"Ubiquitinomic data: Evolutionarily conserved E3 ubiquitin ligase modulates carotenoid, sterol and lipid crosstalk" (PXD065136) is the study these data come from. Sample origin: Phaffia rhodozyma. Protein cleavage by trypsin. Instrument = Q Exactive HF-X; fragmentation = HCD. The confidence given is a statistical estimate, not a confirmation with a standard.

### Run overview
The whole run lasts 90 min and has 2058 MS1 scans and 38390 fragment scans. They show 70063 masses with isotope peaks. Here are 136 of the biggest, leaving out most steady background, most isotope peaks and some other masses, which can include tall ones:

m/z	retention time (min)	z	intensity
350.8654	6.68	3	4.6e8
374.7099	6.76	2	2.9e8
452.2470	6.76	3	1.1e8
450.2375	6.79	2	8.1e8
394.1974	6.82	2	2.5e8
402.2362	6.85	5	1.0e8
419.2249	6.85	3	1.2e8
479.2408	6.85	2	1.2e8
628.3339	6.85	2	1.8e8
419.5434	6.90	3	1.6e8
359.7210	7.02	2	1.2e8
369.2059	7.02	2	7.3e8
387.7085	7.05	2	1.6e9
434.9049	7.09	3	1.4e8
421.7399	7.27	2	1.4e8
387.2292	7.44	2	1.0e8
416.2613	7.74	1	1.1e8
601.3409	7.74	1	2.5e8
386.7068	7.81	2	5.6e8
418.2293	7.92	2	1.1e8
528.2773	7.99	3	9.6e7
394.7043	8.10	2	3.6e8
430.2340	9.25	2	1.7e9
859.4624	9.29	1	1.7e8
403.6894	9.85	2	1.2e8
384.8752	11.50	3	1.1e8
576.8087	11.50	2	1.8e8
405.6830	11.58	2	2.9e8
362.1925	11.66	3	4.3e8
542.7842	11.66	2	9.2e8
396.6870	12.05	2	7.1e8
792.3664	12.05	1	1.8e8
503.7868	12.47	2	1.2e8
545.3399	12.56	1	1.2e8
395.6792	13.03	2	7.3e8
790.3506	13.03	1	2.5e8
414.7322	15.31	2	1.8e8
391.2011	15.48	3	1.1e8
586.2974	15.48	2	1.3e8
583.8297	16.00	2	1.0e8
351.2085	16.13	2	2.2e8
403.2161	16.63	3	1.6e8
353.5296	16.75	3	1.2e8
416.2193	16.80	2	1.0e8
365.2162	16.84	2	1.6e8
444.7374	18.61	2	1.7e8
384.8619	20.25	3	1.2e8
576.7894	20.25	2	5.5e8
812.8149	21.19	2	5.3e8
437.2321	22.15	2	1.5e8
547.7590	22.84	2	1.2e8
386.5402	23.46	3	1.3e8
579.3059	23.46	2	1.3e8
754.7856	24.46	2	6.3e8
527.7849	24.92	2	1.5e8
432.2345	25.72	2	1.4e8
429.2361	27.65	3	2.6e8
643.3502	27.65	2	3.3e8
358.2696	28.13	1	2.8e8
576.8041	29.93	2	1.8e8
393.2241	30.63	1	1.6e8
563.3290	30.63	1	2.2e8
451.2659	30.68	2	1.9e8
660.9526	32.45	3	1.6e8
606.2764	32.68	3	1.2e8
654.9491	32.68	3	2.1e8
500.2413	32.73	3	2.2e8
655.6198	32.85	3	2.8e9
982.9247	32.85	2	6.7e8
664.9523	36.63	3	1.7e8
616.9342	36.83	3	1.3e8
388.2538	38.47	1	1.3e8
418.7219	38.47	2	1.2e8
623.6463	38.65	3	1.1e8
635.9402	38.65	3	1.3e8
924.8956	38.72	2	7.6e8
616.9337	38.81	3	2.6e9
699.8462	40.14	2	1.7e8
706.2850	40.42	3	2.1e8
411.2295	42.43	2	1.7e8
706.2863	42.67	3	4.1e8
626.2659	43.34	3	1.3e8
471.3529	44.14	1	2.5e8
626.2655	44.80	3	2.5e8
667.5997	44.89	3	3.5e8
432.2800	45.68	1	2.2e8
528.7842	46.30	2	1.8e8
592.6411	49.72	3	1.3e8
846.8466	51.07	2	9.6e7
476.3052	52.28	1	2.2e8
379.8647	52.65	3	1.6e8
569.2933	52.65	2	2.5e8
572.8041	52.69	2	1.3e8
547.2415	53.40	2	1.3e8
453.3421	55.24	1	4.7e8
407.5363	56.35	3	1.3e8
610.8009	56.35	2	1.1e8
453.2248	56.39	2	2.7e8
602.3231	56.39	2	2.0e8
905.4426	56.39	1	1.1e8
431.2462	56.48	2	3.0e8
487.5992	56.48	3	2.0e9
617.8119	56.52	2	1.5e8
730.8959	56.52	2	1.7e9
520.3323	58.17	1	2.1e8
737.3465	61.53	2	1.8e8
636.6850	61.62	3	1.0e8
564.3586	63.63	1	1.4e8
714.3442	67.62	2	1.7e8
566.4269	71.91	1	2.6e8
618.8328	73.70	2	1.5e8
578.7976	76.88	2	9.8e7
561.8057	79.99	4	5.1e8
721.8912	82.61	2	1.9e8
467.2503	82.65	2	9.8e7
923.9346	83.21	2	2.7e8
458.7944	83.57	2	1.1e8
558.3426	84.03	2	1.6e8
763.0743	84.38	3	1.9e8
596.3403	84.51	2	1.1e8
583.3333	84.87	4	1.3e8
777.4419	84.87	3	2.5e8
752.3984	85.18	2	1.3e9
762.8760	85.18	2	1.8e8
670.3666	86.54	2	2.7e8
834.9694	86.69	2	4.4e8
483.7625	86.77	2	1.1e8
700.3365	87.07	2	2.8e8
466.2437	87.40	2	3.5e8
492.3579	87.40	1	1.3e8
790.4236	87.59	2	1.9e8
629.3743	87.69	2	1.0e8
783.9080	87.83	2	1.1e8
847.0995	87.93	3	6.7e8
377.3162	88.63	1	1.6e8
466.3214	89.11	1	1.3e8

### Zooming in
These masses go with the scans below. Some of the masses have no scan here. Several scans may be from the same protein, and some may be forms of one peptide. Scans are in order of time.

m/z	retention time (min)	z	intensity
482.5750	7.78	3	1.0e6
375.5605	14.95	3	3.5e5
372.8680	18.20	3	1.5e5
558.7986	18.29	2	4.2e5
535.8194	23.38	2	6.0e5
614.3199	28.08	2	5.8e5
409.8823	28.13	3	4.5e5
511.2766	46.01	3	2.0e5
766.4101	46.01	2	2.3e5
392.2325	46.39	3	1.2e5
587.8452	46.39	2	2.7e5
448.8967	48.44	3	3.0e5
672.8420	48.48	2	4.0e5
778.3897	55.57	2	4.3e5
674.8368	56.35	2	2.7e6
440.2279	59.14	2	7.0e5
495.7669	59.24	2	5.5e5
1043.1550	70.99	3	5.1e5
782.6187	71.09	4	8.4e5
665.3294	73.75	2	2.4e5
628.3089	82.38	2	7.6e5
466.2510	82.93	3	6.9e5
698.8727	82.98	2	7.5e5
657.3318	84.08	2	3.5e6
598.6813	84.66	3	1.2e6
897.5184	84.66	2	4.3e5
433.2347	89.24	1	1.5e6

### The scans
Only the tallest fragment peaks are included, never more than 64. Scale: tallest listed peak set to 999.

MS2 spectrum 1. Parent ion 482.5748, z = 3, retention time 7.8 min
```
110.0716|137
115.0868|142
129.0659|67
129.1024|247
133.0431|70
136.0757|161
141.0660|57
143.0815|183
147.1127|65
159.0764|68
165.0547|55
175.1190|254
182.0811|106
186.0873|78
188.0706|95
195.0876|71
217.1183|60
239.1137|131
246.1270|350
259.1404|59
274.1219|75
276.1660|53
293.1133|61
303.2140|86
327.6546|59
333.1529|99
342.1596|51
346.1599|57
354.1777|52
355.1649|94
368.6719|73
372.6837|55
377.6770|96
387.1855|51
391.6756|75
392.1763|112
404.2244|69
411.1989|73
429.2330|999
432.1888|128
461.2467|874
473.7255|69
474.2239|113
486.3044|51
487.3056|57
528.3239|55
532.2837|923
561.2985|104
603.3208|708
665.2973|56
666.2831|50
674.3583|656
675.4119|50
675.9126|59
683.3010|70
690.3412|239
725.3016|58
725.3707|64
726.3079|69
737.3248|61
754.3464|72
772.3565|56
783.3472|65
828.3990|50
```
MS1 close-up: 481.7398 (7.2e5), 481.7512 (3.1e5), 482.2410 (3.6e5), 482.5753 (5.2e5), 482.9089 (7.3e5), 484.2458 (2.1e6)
Annotated peaks: 532.28 (y5); 461.25 (y4); 603.32 (y6); 674.36 (y7); 175.12 (y1); 143.08 (internal AA); 115.09 (internal AA-CO); 377.68 (b7-H2O^2); 186.09 (internal AN); 411.20 (b3-H2O); 754.35 (b7-H2O); 404.22 (y3); 159.08 (a2); 129.07 (internal AG); 259.14 (y2-NH3); 772.36 (b7); 276.17 (y2); 342.16 (b6-H2O^2)
Candidate: EGK[GG]ANSAAAAGQTR
Assignment confidence: very strong

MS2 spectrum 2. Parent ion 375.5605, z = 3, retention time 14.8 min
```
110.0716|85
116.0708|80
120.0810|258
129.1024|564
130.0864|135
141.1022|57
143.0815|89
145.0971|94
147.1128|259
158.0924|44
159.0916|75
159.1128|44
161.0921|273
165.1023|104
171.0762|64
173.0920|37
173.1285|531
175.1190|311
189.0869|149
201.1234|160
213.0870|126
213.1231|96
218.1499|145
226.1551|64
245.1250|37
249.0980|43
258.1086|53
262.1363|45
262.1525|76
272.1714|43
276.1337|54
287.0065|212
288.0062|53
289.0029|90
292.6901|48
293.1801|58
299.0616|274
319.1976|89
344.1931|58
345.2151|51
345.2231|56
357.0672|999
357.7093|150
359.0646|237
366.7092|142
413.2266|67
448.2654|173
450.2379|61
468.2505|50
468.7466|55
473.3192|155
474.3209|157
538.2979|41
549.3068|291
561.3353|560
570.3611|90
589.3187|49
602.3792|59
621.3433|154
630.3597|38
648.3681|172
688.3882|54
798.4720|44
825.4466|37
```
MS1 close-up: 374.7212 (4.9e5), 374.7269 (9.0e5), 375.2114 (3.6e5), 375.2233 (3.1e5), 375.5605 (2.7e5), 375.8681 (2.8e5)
Annotated peaks: 129.10 (y1-H2O); 147.11 (y1); 448.27 (y8^2); 130.09 (y1-NH3); 213.12 (b2-NH3); 570.36 (y5); 116.07 (y2-NH3^2); 345.22 (y3); 798.47 (y7)
Candidate: TKPDLPKPTK
Assignment confidence: strong

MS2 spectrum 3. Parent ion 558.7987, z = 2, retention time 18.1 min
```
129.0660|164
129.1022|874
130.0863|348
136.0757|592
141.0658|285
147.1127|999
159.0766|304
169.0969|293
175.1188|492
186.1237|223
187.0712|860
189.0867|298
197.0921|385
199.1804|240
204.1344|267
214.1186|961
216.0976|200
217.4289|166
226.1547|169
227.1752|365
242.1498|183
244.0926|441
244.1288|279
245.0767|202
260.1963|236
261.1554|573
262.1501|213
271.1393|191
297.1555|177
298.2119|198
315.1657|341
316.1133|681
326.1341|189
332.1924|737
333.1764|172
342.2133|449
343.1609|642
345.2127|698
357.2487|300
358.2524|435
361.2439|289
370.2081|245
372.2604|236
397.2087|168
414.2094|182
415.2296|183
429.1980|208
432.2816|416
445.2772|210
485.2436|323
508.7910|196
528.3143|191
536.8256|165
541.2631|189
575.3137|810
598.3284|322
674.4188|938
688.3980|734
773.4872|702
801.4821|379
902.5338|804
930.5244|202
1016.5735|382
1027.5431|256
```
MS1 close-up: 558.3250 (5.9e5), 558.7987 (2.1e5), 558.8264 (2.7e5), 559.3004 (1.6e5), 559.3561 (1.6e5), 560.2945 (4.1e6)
Annotated peaks: 147.11 (y1); 129.10 (y1-H2O); 187.07 (b2); 575.31 (y4); 688.40 (y5); 316.11 (b3); 801.48 (y6); 130.09 (y1-NH3); 315.17 (y3-H2O); 159.08 (a2); 204.13 (y2); 1027.54 (y8-H2O); 186.12 (y2-H2O); 429.20 (b4); 930.52 (y7); 333.18 (y3)
Candidate: ADELIK[GG]EGK
Assignment confidence: very strong

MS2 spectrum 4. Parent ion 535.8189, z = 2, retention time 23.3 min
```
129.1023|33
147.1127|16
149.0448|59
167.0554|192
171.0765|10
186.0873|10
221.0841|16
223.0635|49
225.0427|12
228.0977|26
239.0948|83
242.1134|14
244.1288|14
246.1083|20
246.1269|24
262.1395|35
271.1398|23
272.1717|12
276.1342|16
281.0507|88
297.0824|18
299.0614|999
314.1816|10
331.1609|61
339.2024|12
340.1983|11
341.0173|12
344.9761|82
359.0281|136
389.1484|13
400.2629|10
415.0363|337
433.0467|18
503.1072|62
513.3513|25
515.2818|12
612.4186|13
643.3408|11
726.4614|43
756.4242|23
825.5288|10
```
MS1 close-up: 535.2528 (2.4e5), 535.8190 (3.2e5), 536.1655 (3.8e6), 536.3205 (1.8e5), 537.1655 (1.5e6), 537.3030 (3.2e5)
Annotated peaks: 726.46 (y6); 228.10 (b3-H2O); 513.35 (y4); 246.11 (b3); 612.42 (y5); 272.17 (y2); 825.53 (y7); 400.26 (y3)
Candidate: SSAVNVIKPR
Assignment confidence: strong

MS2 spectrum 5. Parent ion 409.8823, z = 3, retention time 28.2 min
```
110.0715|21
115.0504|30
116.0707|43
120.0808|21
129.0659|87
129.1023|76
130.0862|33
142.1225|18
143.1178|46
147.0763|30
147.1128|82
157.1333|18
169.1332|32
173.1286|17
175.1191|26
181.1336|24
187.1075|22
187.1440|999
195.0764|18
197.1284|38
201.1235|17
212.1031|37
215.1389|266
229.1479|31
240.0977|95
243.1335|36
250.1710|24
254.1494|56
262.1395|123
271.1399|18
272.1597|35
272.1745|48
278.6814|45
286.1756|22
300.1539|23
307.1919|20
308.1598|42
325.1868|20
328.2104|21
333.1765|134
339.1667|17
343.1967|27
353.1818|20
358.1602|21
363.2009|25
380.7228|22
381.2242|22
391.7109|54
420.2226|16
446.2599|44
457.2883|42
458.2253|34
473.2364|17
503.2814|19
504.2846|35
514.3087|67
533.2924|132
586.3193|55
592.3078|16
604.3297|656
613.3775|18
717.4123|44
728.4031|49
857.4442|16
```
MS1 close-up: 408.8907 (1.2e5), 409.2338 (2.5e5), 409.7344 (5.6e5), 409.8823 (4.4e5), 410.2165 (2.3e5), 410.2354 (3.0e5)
Annotated peaks: 240.10 (b2-H2O); 514.31 (y3); 728.40 (y5); 272.17 (y2); 116.07 (y1); 343.20 (a3); 353.18 (b3-H2O); 307.19 (y4^2); 613.38 (y4); 857.44 (y6); 420.22 (y6-H2O^2)
Candidate: EQLEDVK[GG]RP
Assignment confidence: strong

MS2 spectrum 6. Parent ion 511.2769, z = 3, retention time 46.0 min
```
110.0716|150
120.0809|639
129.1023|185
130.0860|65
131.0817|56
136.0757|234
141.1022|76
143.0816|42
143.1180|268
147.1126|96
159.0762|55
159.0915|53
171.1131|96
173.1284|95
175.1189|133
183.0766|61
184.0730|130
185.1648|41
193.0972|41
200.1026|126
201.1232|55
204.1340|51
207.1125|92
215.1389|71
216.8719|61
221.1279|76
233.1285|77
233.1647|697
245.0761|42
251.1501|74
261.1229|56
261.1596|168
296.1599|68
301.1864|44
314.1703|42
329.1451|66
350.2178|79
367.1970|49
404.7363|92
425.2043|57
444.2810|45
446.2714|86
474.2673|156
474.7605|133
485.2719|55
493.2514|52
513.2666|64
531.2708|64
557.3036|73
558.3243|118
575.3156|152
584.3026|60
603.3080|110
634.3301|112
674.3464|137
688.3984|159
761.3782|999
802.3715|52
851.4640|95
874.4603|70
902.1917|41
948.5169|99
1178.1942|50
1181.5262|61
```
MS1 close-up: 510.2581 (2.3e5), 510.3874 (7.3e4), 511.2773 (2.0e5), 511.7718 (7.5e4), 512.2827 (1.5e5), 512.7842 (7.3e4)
Annotated peaks: 136.08 (imm. Y); 129.10 (y1-H2O); 688.40 (y5); 575.32 (y4); 474.76 (y7^2); 200.10 (b2); 948.52 (y7); 147.11 (y1); 851.46 (y6); 446.27 (y3); 557.30 (y4-H2O); 296.16 (internal EIA-H2O); 329.15 (b3); 130.09 (y1-NH3); 513.27 (b5); 183.08 (b2-NH3); 584.30 (b6); 425.20 (b4-NH3); 485.27 (a5); 204.13 (y2); 314.17 (internal EIA)
Candidate: AQEIAAPYIEK[GG]GK
Assignment confidence: very strong

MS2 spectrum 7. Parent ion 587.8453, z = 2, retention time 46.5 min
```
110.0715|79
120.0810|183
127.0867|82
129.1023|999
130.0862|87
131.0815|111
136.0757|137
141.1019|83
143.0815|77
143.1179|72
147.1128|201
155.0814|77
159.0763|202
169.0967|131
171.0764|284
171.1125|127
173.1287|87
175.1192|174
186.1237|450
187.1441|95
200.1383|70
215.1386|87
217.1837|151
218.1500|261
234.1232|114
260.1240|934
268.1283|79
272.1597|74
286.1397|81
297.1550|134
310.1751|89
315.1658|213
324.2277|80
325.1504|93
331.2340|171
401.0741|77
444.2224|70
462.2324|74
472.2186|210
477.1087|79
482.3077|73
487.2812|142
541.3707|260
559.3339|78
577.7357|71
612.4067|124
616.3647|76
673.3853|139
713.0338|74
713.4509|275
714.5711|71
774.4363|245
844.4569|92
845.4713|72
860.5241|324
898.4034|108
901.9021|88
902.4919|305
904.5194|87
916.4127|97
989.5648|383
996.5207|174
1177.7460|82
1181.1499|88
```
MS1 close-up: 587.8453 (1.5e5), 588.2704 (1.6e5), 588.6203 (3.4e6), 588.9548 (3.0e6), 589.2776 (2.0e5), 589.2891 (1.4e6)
Annotated peaks: 129.10 (y1-H2O); 186.12 (b2); 989.56 (y9); 860.52 (y8); 713.45 (y7); 218.15 (y2); 541.37 (y5); 315.17 (b3); 147.11 (y1); 120.08 (imm. F); 331.23 (y3); 297.16 (b3-H2O); 169.10 (b2-NH3); 612.41 (y6); 844.46 (b8); 130.09 (y1-NH3); 324.23 (internal PII); 559.33 (y10^2); 462.23 (b4); 444.22 (b4-H2O); 200.14 (y2-H2O)
Candidate: GKEFTAPIIAK
Assignment confidence: very strong

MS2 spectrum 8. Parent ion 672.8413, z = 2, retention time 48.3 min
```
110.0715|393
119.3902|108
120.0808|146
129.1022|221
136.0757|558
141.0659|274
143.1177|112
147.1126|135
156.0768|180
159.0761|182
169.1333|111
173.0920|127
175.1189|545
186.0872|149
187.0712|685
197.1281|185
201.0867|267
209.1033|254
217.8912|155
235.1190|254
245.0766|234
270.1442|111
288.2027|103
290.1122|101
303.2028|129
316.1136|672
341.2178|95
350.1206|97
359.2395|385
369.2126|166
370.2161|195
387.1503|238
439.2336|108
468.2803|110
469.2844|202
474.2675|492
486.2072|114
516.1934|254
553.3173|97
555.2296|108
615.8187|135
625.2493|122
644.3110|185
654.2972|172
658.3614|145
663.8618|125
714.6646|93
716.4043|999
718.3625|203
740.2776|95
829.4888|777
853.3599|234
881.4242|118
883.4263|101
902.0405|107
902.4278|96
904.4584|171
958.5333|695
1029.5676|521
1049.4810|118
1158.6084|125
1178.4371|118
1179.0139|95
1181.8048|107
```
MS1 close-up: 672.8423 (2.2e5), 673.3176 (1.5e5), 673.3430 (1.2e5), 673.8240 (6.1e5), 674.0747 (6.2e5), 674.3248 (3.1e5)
Annotated peaks: 716.40 (y5); 829.49 (y6); 958.53 (y7); 187.07 (b2); 316.11 (b3); 175.12 (y1); 1029.57 (y8); 474.27 (y4); 359.24 (y3); 201.09 (internal EA); 516.19 (b5); 387.15 (b4); 245.08 (internal DE); 159.08 (a2); 173.09 (internal EA-CO); 1158.61 (y9); 288.20 (y2)
Candidate: ADEAEIK[GG]DALR
Assignment confidence: very strong

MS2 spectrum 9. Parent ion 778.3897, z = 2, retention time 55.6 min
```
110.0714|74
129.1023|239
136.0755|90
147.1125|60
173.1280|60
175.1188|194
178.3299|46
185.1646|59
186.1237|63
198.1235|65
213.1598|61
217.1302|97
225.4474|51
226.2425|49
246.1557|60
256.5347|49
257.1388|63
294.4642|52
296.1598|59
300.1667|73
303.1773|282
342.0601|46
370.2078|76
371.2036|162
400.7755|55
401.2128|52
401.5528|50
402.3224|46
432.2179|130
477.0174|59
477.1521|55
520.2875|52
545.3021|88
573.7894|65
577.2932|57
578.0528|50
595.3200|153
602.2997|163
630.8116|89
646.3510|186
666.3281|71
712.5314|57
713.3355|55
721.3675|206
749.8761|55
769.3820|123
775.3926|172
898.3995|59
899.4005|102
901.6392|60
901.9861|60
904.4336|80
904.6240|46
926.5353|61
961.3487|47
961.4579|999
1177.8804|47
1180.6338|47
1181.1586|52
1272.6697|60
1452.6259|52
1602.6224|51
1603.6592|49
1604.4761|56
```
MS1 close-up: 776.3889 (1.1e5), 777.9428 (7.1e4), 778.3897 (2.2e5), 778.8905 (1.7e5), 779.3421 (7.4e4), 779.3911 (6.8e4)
Annotated peaks: 961.46 (y9); 303.18 (y3); 175.12 (y1); 646.35 (y6); 775.39 (y7); 602.30 (y10^2); 371.20 (internal AGK[GG]); 595.32 (b5); 432.22 (y4); 769.38 (prec-H2O^2); 630.81 (y11^2); 545.30 (y5); 904.43 (y8); 300.17 (internal GK[GG]); 666.33 (y12^2); 246.16 (y2); 296.16 (b3)
Candidate: [Gln->pyro-Glu]-QLAGK[GG]GEETLEGAR
Assignment confidence: very strong

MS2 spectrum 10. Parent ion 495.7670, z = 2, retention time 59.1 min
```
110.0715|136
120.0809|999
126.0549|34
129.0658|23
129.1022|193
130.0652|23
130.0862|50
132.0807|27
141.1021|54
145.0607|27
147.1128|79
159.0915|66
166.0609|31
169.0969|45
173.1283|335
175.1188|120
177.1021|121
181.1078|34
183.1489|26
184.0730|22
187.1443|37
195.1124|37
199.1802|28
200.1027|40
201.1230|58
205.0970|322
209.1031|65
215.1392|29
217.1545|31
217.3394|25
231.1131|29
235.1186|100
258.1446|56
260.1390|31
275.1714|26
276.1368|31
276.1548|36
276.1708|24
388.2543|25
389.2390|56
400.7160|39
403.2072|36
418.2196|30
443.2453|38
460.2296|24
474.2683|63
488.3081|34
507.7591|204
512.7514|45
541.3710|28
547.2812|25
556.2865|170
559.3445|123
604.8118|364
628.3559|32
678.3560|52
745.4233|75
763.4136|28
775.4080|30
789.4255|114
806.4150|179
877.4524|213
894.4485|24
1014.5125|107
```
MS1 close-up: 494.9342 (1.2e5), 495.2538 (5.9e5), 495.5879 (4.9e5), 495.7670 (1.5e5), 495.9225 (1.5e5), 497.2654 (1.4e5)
Annotated peaks: 129.10 (y1-H2O); 559.34 (y5); 147.11 (y1); 745.42 (y6); 159.09 (imm. W); 258.14 (y2-H2O); 389.24 (y3); 130.09 (y1-NH3); 443.25 (y8-H2O^2); 276.15 (y2); 488.31 (y4); 145.06 (b2)
Candidate: SGTWAVLEK
Assignment confidence: strong
Further peaks fit a co-eluting peptide: FGAPPHAGAGFGLER (3+), giving 175.12 (y1); 205.10 (b2); 474.27 (y4); 678.36 (y6); 806.42 (y8); 877.45 (y9); 1014.51 (y10)

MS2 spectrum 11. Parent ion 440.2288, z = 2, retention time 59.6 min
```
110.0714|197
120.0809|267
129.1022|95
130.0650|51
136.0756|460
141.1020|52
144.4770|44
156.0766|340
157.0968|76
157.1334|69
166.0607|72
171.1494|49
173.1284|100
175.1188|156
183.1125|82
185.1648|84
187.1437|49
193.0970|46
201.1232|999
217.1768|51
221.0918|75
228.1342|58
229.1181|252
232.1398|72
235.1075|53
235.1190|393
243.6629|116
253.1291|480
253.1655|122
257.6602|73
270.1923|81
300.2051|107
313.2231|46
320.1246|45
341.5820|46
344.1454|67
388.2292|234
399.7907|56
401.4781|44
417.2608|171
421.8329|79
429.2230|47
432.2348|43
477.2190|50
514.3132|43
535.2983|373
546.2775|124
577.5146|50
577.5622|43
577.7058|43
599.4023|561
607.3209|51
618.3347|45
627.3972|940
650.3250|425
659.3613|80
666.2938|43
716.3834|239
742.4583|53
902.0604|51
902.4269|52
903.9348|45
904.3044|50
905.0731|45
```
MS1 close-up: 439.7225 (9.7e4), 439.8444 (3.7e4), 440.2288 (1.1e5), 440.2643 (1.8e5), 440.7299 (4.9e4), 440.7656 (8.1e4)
Annotated peaks: 136.08 (imm. Y); 716.38 (y6); 175.12 (y1); 546.28 (y4); 659.36 (y5); 221.09 (b2); 193.10 (a2); 432.23 (y3)
Candidate: YGLNWAR
Assignment confidence: strong

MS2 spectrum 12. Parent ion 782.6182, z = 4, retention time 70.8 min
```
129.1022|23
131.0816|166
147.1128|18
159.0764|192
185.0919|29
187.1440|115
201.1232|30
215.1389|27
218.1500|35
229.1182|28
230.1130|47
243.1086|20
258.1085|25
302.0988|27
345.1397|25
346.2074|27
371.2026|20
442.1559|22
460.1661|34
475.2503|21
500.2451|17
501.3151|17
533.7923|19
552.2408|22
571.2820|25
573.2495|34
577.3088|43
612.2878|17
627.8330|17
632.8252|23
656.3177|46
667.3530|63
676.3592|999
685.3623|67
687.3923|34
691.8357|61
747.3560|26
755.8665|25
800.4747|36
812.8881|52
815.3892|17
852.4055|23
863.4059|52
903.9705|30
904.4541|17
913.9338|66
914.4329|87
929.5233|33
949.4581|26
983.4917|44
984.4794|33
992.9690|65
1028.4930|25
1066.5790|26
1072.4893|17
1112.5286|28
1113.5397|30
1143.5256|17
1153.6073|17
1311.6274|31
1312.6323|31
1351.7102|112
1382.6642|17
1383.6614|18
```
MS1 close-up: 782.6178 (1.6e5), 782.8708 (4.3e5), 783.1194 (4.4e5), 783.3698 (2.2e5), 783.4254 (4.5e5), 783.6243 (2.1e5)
Annotated peaks: 159.08 (b2); 131.08 (a2); 914.43 (y17^2+i); 913.93 (y17^2); 992.97 (y19^2); 691.84 (y13^2); 812.89 (y15^2); 863.41 (y16^2); 230.11 (b3); 656.32 (y12^2); 983.49 (y9); 218.15 (y2); 460.17 (b5); 573.25 (b6); 1311.63 (y12); 1312.63 (y12+i); 201.12 (y2-NH3); 1113.54 (y10+i); 1112.53 (y10); 229.12 (internal DL); 302.10 (internal ADD); 346.21 (y3); 949.46 (y18^2); 747.36 (y14-NH3^2); 755.87 (y14^2); 345.14 (b4); 571.28 (internal K[GG]QEA); 258.11 (internal QE); 1028.49 (y20^2); 129.10 (y1-H2O); 852.41 (y23^3); 442.16 (b5-H2O); 475.25 (y4); 371.20 (internal K[GG]Q); 243.11 (internal NQ); 1383.66 (y13+i); 147.11 (y1); 815.39 (b7); 1143.53 (b10); 500.25 (internal K[GG]QE); 612.29 (y11-NH3^2); 1382.66 (y13); 1072.49 (b9)
Candidate: SAADDLK[GG]QEASATTNQAAQEGSHNLEQAK
Assignment confidence: very strong

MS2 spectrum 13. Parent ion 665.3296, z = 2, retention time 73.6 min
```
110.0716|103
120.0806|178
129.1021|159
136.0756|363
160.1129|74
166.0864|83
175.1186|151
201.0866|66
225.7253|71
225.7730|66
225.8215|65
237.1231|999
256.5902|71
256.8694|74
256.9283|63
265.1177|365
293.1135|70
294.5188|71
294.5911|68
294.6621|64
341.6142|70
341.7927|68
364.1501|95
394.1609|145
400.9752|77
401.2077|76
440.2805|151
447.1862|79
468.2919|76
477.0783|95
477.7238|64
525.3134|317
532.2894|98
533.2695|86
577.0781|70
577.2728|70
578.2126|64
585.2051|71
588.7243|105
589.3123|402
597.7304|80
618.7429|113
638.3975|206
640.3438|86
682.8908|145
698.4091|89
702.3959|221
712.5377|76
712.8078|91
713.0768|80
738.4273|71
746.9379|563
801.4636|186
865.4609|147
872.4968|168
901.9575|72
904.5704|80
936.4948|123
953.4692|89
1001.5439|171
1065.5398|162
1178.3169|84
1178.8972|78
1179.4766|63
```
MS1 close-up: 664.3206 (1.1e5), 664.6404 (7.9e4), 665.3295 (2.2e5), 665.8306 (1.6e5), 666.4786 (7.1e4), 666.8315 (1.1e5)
Annotated peaks: 237.12 (a2); 589.31 (y5); 265.12 (b2); 136.08 (imm. Y); 525.31 (y5-CH4SO); 702.40 (y6); 638.40 (y6-CH4SO); 801.46 (y7-CH4SO); 1001.54 (y9-CH4SO); 872.50 (y8-CH4SO); 1065.54 (y9); 175.12 (y1); 865.46 (y7); 394.16 (b3); 936.49 (y8); 532.29 (y4); 364.15 (internal YEA); 533.27 (y9^2); 447.19 (b4-H2O); 468.29 (y4-CH4SO)
Candidate: TYEAYLGPLM[Oxidation]R
Assignment confidence: very strong

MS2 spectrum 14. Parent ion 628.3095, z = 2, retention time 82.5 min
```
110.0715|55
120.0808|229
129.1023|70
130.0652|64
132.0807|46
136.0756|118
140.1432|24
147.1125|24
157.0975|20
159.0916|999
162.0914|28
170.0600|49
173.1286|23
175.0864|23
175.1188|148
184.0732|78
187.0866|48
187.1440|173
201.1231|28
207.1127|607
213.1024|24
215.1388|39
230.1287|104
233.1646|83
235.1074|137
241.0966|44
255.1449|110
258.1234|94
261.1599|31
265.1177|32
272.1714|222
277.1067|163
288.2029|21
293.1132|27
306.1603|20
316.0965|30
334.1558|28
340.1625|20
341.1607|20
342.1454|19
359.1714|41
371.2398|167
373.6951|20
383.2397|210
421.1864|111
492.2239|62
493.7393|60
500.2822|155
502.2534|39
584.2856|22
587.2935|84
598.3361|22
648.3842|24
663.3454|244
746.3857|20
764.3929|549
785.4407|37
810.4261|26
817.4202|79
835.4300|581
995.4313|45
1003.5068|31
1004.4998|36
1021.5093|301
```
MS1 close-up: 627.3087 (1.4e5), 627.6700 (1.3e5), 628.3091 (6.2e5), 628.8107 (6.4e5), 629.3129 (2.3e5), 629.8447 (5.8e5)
Annotated peaks: 159.09 (imm. W); 207.11 (a2); 835.43 (y7); 764.39 (y6); 1021.51 (y8); 663.35 (y5); 120.08 (imm. F); 272.17 (y2); 371.24 (y3); 500.28 (y4); 175.12 (y1); 235.11 (b2); 136.08 (imm. Y); 421.19 (b3); 255.14 (y2-NH3); 230.13 (internal WA-CO); 258.12 (internal WA); 817.42 (y7-H2O); 492.22 (b4); 359.17 (internal WAT); 502.25 (y8-H2O^2); 265.12 (internal TY); 1003.51 (y8-H2O); 334.16 (internal FW); 293.11 (internal YE); 306.16 (internal FW-CO); 341.16 (internal WAT-H2O); 373.70 (y6-H2O^2); 746.39 (y6-H2O)
Candidate: SFWATYEVPR
Assignment confidence: very strong

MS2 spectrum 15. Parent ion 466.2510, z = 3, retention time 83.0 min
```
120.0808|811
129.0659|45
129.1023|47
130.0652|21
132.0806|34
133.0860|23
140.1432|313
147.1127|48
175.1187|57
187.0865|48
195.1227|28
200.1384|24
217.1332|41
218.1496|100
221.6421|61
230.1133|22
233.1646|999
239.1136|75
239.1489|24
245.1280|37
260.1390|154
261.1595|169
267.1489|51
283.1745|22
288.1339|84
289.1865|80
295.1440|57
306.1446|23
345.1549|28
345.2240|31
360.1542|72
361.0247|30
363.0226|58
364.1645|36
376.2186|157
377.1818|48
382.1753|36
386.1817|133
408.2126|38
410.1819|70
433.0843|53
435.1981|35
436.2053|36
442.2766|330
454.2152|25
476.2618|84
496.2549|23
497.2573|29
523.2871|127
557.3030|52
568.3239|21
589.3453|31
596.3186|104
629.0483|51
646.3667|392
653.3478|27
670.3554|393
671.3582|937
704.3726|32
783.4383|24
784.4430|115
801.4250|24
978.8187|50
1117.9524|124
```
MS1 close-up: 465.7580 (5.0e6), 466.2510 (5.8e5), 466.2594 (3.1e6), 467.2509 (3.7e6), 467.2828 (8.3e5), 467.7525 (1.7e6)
Annotated peaks: 120.08 (imm. F); 442.28 (y4); 386.18 (b3); 596.32 (b5); 239.11 (b2); 360.15 (internal PFD); 221.64 (y4^2); 175.12 (y1); 557.30 (y5); 704.37 (y6); 345.22 (y3); 801.43 (y7); 568.32 (a5)
Candidate: THFPLPFDPAVR
Assignment confidence: very strong
Further peaks fit a co-eluting peptide: FIFFSAAK (2+), giving 147.11 (y1); 218.15 (y2); 261.16 (b2); 289.19 (y3); 376.22 (y4); 523.29 (y5); 670.36 (y6); 783.44 (y7)

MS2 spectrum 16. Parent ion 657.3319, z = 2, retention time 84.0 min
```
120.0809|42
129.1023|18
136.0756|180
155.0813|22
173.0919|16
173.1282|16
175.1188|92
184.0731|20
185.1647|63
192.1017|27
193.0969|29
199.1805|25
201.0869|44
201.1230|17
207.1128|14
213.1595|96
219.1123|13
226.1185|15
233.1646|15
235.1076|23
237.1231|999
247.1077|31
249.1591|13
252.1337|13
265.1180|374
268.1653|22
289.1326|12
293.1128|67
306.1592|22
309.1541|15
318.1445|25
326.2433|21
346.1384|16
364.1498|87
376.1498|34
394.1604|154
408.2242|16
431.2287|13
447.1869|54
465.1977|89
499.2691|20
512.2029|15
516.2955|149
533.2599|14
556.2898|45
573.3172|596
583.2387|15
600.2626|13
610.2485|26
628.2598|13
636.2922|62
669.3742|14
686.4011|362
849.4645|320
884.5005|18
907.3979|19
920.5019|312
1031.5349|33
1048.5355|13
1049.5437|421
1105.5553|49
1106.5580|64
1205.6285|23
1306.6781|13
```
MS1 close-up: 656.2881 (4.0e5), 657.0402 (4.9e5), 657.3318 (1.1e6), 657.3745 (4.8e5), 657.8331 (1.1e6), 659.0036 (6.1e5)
Relative to scan 13, the neutral mass is about 16.00 Da lighter. Shared peaks include that scan's b2, b3 and y1. Shifted by that mass: scan 13's y4 to 516.30, y5 to 573.32, y6 to 686.40, y7 to 849.46, y8 to 920.50.
Annotated peaks: 237.12 (a2); 573.32 (y5); 1049.54 (y9); 265.12 (b2); 686.40 (y6); 849.46 (y7); 920.50 (y8); 136.08 (imm. Y); 394.16 (b3); 516.30 (y4); 175.12 (y1); 465.20 (b4); 364.15 (internal YEA); 293.11 (internal YE); 447.19 (b4-H2O); 556.29 (y5-NH3); 201.09 (internal EA); 376.15 (b3-H2O); 1031.53 (y9-H2O); 247.11 (b2-H2O); 610.25 (b5-H2O); 235.11 (internal AY); 268.17 (internal LGP); 306.16 (y2); 155.08 (internal GP); 499.27 (y4-NH3); 173.09 (internal EA-CO); 346.14 (internal YEA-H2O); 669.37 (y6-NH3); 207.11 (internal AY-CO); 600.26 (a5); 628.26 (b5); 431.23 (internal YLGP); 289.13 (y2-NH3)
Candidate: TYEAYLGPLMR
Assignment confidence: very strong

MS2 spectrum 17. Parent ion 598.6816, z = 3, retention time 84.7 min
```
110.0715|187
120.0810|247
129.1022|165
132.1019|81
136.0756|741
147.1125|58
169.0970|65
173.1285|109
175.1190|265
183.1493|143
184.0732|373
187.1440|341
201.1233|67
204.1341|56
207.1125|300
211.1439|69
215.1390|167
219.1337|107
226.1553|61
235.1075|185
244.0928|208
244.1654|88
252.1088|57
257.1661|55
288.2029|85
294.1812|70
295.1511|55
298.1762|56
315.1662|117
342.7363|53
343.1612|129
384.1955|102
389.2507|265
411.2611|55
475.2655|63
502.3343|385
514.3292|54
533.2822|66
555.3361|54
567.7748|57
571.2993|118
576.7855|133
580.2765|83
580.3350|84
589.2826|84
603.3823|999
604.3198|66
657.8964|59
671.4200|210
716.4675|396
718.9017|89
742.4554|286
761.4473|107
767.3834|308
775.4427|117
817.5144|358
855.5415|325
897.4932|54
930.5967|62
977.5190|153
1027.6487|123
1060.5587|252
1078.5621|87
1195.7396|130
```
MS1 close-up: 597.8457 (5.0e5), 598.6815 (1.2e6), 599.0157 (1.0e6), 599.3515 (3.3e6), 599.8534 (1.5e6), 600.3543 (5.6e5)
Annotated peaks: 603.38 (y5); 136.08 (imm. Y); 716.47 (y6); 502.33 (y4); 817.51 (y7); 187.14 (internal LT-CO); 767.38 (b7); 207.11 (a2); 389.25 (y3); 175.12 (y1); 1060.56 (b10-H2O); 110.07 (imm. H); 235.11 (b2); 215.14 (internal LT); 977.52 (b9); 183.15 (internal PL-CO); 1195.74 (y11); 1027.65 (y9); 384.20 (b7^2); 1078.56 (b10); 288.20 (y2); 211.14 (internal PL); 169.10 (internal PA); 930.60 (y8); 657.90 (y12-H2O^2); 252.11 (internal NH); 514.33 (y9^2)
Candidate: YALNHPAPLTITLTLR
Assignment confidence: very strong
Further peaks fit a co-eluting peptide: DAGVIAGLNVLR (2+), giving 244.09 (b3); 343.16 (b4); 671.42 (y6); 742.46 (y7); 855.54 (y8)

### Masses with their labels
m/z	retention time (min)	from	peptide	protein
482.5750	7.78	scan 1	EGK[GG]ANSAAAAGQTR	Uncharacterized protein (A0A0F7SGU8)
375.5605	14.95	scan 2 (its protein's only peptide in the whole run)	TKPDLPKPTK	Zinc finger matrin-type protein (A0A0F7SUP1) (rests on one peptide)
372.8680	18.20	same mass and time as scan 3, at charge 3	ADELIK[GG]EGK	Uncharacterized protein (A0A0F7SGU8)
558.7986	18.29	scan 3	ADELIK[GG]EGK	Uncharacterized protein (A0A0F7SGU8)
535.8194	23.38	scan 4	SSAVNVIKPR	Predicted ER membrane protein (A0A0F7SWA0)
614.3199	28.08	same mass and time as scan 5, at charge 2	EQLEDVK[GG]RP	Uncharacterized protein (A0A0F7SGU8)
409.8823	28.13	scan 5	EQLEDVK[GG]RP	Uncharacterized protein (A0A0F7SGU8)
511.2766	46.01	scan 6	AQEIAAPYIEK[GG]GK	Uncharacterized protein (A0A0F7SGU8)
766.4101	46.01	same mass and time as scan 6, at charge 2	AQEIAAPYIEK[GG]GK	Uncharacterized protein (A0A0F7SGU8)
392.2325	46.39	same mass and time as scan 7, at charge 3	GKEFTAPIIAK	Uncharacterized protein (A0A0F7SGU8)
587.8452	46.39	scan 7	GKEFTAPIIAK	Uncharacterized protein (A0A0F7SGU8)
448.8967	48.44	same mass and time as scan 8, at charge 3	ADEAEIK[GG]DALR	Uncharacterized protein (A0A0F7SGU8)
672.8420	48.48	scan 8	ADEAEIK[GG]DALR	Uncharacterized protein (A0A0F7SGU8)
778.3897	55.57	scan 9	[Gln->pyro-Glu]-QLAGK[GG]GEETLEGAR	Uncharacterized protein (A0A0F7SGU8)
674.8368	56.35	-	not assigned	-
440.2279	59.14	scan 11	YGLNWAR	Uncharacterized conserved protein (A0A0F7SP27)
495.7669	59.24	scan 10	SGTWAVLEK	Uncharacterized conserved protein (A0A0F7SP27)
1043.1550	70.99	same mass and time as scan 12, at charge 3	SAADDLK[GG]QEASATTNQAAQEGSHNLEQAK	Uncharacterized protein (A0A0F7SGU8)
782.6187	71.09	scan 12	SAADDLK[GG]QEASATTNQAAQEGSHNLEQAK	Uncharacterized protein (A0A0F7SGU8)
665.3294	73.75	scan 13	TYEAYLGPLM[Oxidation]R	Predicted ER membrane protein (A0A0F7SWA0)
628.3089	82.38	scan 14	SFWATYEVPR	Predicted ER membrane protein (A0A0F7SWA0)
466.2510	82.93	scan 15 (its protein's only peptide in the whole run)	THFPLPFDPAVR	Bzip transcription factor (A0A0F7SEZ2) (rests on one peptide)
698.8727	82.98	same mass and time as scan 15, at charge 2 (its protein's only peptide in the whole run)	THFPLPFDPAVR	Bzip transcription factor (A0A0F7SEZ2) (rests on one peptide)
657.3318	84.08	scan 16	TYEAYLGPLMR	Predicted ER membrane protein (A0A0F7SWA0)
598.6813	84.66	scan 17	YALNHPAPLTITLTLR	Uncharacterized conserved protein (A0A0F7SP27)
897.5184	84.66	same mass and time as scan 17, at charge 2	YALNHPAPLTITLTLR	Uncharacterized conserved protein (A0A0F7SP27)
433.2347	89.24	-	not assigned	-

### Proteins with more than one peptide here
- Scans 1, 3, 5, 6, 7, 8, 9 and 12: 8 peptides of Uncharacterized protein (A0A0F7SGU8, Phaffia rhodozyma). These scans cover residues 49-70, 82-130 and 205-238 of its 238 residues.
- Scans 4, 13, 14 and 16: 3 peptides of Predicted ER membrane protein (A0A0F7SWA0, Phaffia rhodozyma). These scans cover residues 47-66 and 118-128 of its 295 residues.
- Scans 10, 11 and 17: 3 peptides of Uncharacterized conserved protein (A0A0F7SP27, Phaffia rhodozyma). These scans cover residues 196-211 and 286-301 of its 419 residues.